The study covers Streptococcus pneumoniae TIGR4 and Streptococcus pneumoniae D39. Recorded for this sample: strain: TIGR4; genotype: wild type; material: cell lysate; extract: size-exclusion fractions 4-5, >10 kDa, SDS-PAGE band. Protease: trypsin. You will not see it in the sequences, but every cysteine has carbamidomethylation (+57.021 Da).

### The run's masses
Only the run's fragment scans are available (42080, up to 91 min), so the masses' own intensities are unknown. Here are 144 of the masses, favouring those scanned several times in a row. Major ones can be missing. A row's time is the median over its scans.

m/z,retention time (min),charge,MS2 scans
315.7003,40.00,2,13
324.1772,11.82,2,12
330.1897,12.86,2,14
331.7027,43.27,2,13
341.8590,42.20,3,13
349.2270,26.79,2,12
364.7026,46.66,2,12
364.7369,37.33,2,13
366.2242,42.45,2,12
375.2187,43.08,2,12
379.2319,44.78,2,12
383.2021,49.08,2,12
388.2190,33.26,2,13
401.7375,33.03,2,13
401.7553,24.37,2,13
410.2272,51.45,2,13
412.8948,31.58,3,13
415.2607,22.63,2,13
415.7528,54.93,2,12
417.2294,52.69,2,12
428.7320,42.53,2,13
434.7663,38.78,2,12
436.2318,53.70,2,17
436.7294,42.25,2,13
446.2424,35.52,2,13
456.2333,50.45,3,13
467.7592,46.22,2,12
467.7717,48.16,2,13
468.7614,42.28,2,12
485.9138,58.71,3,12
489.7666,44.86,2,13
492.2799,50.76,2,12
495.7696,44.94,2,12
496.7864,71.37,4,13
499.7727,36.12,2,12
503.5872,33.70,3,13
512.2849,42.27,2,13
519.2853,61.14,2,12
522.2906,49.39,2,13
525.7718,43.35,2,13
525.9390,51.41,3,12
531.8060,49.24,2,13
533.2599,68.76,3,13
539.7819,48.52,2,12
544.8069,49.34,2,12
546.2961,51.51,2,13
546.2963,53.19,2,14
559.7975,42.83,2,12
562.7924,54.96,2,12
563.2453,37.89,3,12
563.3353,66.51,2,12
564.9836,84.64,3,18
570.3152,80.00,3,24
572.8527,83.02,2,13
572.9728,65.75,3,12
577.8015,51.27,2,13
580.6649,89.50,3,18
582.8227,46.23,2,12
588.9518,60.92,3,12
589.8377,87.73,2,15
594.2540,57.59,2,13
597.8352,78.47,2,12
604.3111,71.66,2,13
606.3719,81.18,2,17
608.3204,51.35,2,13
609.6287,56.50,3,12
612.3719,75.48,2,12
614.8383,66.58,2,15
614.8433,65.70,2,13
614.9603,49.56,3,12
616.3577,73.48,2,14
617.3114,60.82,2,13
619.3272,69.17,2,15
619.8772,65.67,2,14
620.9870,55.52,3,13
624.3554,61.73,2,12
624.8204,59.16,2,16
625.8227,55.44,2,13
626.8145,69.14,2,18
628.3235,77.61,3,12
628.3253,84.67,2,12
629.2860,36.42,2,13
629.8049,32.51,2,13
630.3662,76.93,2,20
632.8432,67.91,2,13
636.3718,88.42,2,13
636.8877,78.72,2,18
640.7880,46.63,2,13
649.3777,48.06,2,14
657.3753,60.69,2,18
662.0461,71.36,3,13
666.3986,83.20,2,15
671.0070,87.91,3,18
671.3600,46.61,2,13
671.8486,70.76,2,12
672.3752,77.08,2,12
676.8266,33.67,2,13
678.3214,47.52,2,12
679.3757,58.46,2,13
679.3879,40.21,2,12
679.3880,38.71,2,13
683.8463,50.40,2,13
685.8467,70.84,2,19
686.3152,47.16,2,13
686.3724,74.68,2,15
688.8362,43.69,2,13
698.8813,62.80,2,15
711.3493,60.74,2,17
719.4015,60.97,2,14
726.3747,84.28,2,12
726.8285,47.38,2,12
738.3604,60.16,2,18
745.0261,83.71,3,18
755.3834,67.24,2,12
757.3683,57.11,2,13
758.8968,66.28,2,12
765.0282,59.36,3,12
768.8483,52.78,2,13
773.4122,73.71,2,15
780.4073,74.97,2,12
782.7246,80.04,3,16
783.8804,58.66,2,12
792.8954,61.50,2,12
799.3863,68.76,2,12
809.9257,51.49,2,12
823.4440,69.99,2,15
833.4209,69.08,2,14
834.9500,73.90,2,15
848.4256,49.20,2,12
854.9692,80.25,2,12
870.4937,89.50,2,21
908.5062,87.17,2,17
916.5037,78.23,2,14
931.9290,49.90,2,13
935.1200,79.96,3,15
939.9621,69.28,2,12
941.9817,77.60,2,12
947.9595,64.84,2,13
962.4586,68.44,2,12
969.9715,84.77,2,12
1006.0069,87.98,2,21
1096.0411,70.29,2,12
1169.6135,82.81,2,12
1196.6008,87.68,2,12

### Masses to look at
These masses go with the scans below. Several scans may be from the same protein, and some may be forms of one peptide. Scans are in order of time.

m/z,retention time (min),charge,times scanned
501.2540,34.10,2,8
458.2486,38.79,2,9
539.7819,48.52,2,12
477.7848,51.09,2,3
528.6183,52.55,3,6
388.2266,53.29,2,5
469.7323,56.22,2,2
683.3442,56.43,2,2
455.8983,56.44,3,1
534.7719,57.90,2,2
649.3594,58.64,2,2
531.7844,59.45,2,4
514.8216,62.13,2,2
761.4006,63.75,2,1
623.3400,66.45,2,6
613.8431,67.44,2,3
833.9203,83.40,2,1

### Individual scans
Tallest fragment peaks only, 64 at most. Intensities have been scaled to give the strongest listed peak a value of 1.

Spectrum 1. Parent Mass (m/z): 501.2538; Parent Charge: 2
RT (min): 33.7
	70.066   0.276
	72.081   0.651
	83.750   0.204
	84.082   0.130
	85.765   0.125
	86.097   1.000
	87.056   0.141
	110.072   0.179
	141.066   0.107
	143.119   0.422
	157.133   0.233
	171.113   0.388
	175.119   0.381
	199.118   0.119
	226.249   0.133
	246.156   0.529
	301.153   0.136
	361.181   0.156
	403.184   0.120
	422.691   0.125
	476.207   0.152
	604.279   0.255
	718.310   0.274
Ions assigned: 86.097 Imm-L/I, 72.081 Imm-V, 246.156 y2, 143.119 a2, 171.113 b2, 175.119 y1, 718.310 y6, 604.279 y5, 361.181 y3, 476.207 y4, 87.056 Imm-N
Putative IDs: {"VAINQDDAR": "99%"}

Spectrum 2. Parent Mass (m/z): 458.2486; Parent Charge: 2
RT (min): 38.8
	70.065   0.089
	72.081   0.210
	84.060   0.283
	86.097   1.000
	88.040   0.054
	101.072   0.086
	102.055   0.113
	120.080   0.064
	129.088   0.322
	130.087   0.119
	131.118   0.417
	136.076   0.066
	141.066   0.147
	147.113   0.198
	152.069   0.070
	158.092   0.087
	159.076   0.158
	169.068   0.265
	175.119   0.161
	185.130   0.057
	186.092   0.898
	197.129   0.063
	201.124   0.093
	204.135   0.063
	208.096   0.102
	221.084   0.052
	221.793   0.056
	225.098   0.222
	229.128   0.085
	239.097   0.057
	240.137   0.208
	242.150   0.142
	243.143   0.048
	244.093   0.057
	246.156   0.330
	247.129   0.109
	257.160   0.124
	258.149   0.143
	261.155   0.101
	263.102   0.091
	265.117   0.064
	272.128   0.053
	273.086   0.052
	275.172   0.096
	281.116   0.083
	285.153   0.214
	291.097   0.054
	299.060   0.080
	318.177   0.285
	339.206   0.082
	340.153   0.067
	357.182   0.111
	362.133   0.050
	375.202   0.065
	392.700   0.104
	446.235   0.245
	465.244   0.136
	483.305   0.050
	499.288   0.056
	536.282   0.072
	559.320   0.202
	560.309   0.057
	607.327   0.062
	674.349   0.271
Ions assigned: 86.097 Imm-L/I, 246.156 y2, 674.349 y6, 446.235 y4, 559.320 y5, 175.119 y1, 242.150 b2, 102.055 Imm-E, 357.182 b3, 392.700 y7-H2O(2+), 158.092 y1-NH3, 101.072 Imm-Q, 229.128 y2-NH3, 340.153 b3-NH3, 375.202 y3, 88.040 Imm-D
Putative IDs: {"LQDLAEAR": "99%"}

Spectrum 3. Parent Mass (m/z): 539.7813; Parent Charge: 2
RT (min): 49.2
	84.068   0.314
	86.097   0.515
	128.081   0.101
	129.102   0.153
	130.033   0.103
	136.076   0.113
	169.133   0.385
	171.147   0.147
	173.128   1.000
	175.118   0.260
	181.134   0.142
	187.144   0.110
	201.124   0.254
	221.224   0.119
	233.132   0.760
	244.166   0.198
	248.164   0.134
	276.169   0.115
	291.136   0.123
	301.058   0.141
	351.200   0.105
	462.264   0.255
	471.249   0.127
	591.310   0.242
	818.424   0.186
Ions assigned: 233.132 a2, 86.097 Imm-L/I, 175.118 y1, 462.264 y4, 591.310 y5, 818.424 y7, 276.169 y2
Putative IDs: {"M(ox)INIESVTR": "99%"}

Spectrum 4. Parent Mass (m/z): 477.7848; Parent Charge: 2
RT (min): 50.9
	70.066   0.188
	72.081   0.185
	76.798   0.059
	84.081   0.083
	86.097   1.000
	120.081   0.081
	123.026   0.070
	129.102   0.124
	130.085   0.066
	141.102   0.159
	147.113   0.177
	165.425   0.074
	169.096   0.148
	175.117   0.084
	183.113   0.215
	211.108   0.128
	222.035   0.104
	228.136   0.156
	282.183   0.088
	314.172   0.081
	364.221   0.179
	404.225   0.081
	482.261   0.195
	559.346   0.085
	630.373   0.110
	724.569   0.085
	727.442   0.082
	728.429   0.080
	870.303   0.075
Ions assigned: 86.097 Imm-L/I, 482.261 int(PALEA), 70.066 Imm-P, 72.081 Imm-V, 364.221 y7(2+), 147.113 y1, 141.102 int(PA-CO), 228.136 b2, 169.096 int(PA), 211.108 b2-NH3, 129.102 y1-H2O, 630.373 y6, 282.183 int(PAL), 559.346 y5, 84.081 Imm-K-NH3, 727.442 y7, 314.172 int(ALE), 130.085 y1-NH3
Putative IDs: {"INPALEAVK": "99%"}

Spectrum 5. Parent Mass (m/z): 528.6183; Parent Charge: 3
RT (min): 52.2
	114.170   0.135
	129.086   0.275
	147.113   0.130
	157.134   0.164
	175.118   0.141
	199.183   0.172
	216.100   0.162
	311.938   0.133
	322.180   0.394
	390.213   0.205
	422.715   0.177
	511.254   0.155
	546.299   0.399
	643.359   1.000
Ions assigned: 643.359 y6, 546.299 y5, 322.180 y6(2+), 390.213 y3, 216.100 int(SQ), 175.118 y1
Putative IDs: {"ISQALEVAEPGVTNR": "90%"}

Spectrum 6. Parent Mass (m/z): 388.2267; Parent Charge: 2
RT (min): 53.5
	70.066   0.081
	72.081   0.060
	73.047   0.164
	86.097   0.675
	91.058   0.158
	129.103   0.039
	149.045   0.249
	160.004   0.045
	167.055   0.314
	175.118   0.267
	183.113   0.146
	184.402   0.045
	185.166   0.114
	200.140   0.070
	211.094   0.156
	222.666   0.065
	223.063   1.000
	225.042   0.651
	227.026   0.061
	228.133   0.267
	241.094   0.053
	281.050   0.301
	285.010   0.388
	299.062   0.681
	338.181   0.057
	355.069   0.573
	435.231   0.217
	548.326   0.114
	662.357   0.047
Ions assigned: no ion series assigned
Putative IDs: no peptide assigned

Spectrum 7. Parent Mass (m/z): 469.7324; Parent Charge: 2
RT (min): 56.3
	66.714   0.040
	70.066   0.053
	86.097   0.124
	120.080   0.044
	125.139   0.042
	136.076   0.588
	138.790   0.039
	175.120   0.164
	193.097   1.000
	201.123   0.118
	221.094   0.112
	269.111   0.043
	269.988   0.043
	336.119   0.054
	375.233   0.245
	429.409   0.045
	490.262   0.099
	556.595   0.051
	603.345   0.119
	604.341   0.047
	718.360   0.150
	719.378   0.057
Ions assigned: 193.097 a2, 136.076 Imm-Y, 375.233 y3, 175.120 y1, 718.360 y6, 86.097 Imm-L/I, 603.345 y5, 201.123 int(SL), 221.094 b2, 490.262 y4, 336.119 b3
Putative IDs: {"GYDLDSLR": "99%"}

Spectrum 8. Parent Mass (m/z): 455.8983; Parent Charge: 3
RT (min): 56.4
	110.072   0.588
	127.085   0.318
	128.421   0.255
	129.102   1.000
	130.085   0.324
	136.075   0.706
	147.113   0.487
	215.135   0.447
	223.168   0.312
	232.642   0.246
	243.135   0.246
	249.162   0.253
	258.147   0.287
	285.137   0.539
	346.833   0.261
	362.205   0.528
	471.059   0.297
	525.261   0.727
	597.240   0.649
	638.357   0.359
Ions assigned: 129.102 y1-H2O, 525.261 y4, 136.075 Imm-Y, 597.240 b5-H2O, 110.072 Imm-H, 285.137 b2, 362.205 y3, 147.113 y1, 638.357 y5, 130.085 y1-NH3, 258.147 y2-NH3
Putative IDs: {"HFDQSILYSQK": "99%"}

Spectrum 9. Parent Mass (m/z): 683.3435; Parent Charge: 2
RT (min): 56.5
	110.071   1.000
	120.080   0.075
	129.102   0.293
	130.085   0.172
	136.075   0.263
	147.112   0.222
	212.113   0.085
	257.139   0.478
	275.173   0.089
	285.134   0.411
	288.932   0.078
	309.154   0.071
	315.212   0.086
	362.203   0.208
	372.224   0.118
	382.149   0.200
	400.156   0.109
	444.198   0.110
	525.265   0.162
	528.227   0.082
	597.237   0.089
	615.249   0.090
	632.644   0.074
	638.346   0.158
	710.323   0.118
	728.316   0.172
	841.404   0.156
The same neutral mass as scan 8, in a different charge state and at about the same time. The peaks in common include that scan's b2, y1, y3, y4 and y5.
Ions assigned: 110.071 Imm-H, 257.139 a2, 285.134 b2, 129.102 y1-H2O, 136.075 Imm-Y, 147.112 y1, 362.203 y3, 382.149 b3-H2O, 130.085 y1-NH3, 525.265 y4, 638.346 y5, 841.404 b7, 710.323 b6-H2O, 400.156 b3, 615.249 b5, 275.173 y2, 597.237 b5-H2O, 528.227 b4, 120.080 Imm-F
Putative IDs: {"HFDQSILYSQK": "99%"}

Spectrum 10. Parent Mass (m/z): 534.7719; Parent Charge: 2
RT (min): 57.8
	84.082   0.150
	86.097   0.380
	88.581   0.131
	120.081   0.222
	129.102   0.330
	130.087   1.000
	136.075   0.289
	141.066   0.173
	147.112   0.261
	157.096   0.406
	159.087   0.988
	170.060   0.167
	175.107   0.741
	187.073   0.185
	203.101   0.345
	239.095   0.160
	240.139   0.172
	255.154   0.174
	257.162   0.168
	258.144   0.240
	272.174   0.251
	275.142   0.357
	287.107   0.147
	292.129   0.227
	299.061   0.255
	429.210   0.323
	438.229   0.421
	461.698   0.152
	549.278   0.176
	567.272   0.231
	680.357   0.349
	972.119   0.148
Ions assigned: 130.087 y1-NH3, 175.107 a2, 438.229 y3, 86.097 Imm-L/I, 680.357 y5, 203.101 b2, 129.102 y1-H2O, 429.210 int(WLE), 136.075 Imm-Y, 147.112 y1, 258.144 y2-NH3, 567.272 y4, 292.129 int(YQ)
Putative IDs: {"TTWLEYQK": "99%"}

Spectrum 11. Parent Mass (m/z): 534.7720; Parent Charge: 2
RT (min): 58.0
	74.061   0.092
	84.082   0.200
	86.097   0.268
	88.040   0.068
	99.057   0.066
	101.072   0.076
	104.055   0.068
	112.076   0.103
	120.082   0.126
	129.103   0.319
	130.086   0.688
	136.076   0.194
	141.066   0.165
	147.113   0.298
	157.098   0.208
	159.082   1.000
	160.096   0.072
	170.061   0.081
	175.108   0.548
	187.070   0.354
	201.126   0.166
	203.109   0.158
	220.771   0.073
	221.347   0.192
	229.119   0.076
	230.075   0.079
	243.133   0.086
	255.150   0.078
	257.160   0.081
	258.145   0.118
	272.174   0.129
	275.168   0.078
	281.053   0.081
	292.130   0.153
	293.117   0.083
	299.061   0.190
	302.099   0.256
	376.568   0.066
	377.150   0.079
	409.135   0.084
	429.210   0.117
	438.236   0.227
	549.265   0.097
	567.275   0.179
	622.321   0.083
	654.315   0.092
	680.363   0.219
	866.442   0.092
The same precursor as scan 10 and at about the same time. Recurring here: that scan's y1, y3, y4 and y5.
Ions assigned: 130.086 y1-NH3, 175.108 a2, 129.103 y1-H2O, 147.113 y1, 86.097 Imm-L/I, 438.236 y3, 680.363 y5, 84.082 Imm-K-NH3, 136.076 Imm-Y, 567.275 y4, 258.145 y2-NH3, 549.265 y4-H2O, 866.442 y6, 74.061 a1, 257.160 y2-H2O, 275.168 y2, 101.072 Imm-Q
Putative IDs: {"TTWLEYQK": "99%"}

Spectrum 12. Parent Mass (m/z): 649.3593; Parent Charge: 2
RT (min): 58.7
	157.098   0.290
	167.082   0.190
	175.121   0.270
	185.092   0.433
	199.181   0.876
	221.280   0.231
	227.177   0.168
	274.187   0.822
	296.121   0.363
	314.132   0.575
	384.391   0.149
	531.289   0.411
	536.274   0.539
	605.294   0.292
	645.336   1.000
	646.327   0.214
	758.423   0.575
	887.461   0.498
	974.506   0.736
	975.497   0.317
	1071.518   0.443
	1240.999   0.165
Ions assigned: 645.336 y6, 199.181 a2, 274.187 y2, 974.506 y9, 758.423 y7, 536.274 y10(2+), 887.461 y8, 185.092 int(PS), 531.289 y5, 157.098 int(PS-CO), 175.121 y1, 167.082 int(PS-H2O), 227.177 b2
Putative IDs: {"LLPSEINGAEVR": "99%"}

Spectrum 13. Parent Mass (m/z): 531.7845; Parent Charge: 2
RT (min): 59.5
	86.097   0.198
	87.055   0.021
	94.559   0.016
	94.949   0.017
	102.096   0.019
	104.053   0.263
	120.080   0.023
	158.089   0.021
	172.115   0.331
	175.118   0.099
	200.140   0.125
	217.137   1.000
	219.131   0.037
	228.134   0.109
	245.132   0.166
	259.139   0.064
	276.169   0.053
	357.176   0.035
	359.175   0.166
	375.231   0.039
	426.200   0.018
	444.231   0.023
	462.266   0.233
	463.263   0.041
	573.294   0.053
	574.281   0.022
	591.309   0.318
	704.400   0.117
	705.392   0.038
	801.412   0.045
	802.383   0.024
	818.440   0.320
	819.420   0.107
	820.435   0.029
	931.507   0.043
Compared with scan 3, the neutral mass is about 15.99 Da lighter. The peaks in common include scan 3's y1, y2, y4, y5 and y7.
Ions assigned: 217.137 a2, 818.440 y7, 591.309 y5, 104.053 Imm-M, 462.266 y4, 86.097 Imm-L/I, 359.175 b3, 245.132 b2, 200.140 int(IN-CO), 704.400 y6, 228.134 int(IN), 175.118 y1, 259.139 y2-NH3, 276.169 y2, 573.294 y5-H2O, 801.412 y7-NH3, 931.507 y8, 375.231 y3, 357.176 int(NIE), 574.281 y5-NH3, 87.055 Imm-N
Putative IDs: {"MINIESVTR": "99%"}

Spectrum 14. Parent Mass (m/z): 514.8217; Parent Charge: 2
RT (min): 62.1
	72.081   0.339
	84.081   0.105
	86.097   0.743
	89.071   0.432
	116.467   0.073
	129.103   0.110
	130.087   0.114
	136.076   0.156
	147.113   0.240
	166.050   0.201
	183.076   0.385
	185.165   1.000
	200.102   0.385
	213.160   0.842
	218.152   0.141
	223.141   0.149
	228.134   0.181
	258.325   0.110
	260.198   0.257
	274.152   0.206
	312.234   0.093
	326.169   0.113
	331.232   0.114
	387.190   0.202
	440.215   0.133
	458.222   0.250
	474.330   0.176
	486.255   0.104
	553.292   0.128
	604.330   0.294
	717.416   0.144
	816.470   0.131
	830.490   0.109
Ions assigned: 185.165 a2, 213.160 b2, 86.097 Imm-L/I, 72.081 Imm-V, 604.330 y6, 147.113 y1, 387.190 int(IASD), 717.416 y7, 218.152 y2, 816.470 y8, 331.232 y3, 130.087 y1-NH3, 129.103 y1-H2O, 84.081 Imm-K-NH3, 312.234 b3
Putative IDs: {"VLVIASDIAK": "99%"}

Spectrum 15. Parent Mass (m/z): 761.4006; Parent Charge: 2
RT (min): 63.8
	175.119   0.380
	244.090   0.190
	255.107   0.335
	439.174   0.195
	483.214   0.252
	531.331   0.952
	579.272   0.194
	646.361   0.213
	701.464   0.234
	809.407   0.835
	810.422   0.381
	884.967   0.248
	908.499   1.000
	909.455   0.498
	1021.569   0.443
Ions assigned: 908.499 y8, 531.331 y5, 809.407 y7, 1021.569 y9, 175.119 y1, 483.214 b5-H2O, 646.361 y6
Putative IDs: {"LDNGTIVYDGSLVR": "90%"}

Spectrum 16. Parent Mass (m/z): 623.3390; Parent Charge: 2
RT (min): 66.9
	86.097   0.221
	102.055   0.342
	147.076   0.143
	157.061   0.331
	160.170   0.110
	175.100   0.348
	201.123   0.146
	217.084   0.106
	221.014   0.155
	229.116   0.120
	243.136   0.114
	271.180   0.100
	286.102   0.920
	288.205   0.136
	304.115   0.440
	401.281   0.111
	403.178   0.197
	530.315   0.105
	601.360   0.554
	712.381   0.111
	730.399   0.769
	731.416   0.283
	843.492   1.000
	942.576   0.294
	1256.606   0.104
Ions assigned: 843.492 y7, 286.102 b3-H2O, 730.399 y6, 601.360 y5, 304.115 b3, 102.055 Imm-E, 157.061 b2-H2O, 942.576 y8, 86.097 Imm-L/I, 403.178 b4, 201.123 int(EV-CO), 147.076 a2, 288.205 y2, 229.116 int(EV), 712.381 y6-H2O, 401.281 y3, 271.180 y2-NH3
Putative IDs: {"SSEVLEAEILR": "99%"}

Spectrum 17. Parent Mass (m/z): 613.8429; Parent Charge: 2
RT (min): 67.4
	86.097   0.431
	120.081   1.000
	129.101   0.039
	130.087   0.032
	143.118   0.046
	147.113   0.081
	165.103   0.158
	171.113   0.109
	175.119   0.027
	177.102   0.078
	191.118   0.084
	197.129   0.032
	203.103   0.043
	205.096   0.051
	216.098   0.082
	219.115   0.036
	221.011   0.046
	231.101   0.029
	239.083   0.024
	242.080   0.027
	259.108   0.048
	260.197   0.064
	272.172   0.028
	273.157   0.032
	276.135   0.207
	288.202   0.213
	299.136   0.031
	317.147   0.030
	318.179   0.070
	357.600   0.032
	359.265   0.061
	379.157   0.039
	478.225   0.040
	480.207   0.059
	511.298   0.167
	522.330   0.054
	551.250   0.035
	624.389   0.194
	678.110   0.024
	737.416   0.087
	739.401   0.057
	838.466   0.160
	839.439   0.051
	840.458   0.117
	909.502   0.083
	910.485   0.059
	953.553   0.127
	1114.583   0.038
Ions assigned: 120.081 Imm-F, 86.097 Imm-L/I, 276.135 int(GFA), 838.466 y7, 171.113 b2, 737.416 y6, 909.502 y8, 216.098 int(SQ), 147.113 y1, 177.102 int(GF-CO), 318.179 b3, 260.197 y2, 359.265 y3, 480.207 int(TSQY), 522.330 y4, 205.096 int(GF), 143.118 a2, 478.225 int(SQYV), 129.101 y1-H2O, 130.087 y1-NH3, 299.136 int(TSQ-H2O), 317.147 int(TSQ)
Putative IDs: {"IGFATSQYVLK": "99%"}

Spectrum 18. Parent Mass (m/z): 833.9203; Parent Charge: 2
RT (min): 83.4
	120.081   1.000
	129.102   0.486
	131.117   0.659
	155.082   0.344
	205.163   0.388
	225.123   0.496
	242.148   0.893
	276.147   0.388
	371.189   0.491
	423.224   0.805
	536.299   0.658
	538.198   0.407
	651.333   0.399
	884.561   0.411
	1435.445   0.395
Ions assigned: 120.081 Imm-F, 242.148 b2, 423.224 y3, 536.299 y4, 225.123 b2-NH3, 371.189 b3, 129.102 y1-H2O, 651.333 y5
Putative IDs: {"IQEAFNEALDIFEK": "90%"}

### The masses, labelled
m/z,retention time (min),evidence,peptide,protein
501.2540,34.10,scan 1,VAINQDDAR,pcp
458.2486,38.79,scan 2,LQDLAEAR,mvaS
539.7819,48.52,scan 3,M(ox)INIESVTR,ezrA
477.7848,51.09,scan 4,INPALEAVK,pcp
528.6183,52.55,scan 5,ISQALEVAEPGVTNR,ezrA
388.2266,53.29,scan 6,not assigned,-
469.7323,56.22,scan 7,GYDLDSLR,"ABC transporter, ATP-binding/permease protein (A0A0H2ZMU4)"
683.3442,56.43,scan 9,HFDQSILYSQK,mvaS
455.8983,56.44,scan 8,HFDQSILYSQK,mvaS
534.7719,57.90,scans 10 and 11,TTWLEYQK,mvaS
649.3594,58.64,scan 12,LLPSEINGAEVR,pcp
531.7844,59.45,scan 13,MINIESVTR,ezrA
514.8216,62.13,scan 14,VLVIASDIAK,mvaS
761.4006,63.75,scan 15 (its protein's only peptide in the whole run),LDNGTIVYDGSLVR,MORN repeat protein (A0A0H2ZPU8) (rests on one peptide)
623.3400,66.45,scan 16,SSEVLEAEILR,pcp
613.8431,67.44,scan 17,IGFATSQYVLK,mvaS
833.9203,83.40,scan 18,IQEAFNEALDIFEK,ezrA

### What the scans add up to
- Scans 1, 4, 12 and 16: 4 peptides of Pyrrolidone-carboxylate peptidase (pcp, Q04L55). These scans cover residues 16-36, 47-57 and 80-88 of its 214 residues.
- Scans 2, 8, 9, 10, 11, 14 and 17: 5 peptides of Hydroxymethylglutaryl-CoA synthase (mvaS, A0A0H2ZLW5). These scans cover residues 16-34, 141-150, 219-226 and 271-281 of its 398 residues.
- Scans 3, 5, 13 and 18: 3 peptides of Septation ring formation regulator EzrA (ezrA, Q97RK0). These scans cover residues 472-480, 523-536 and 547-561 of its 575 residues.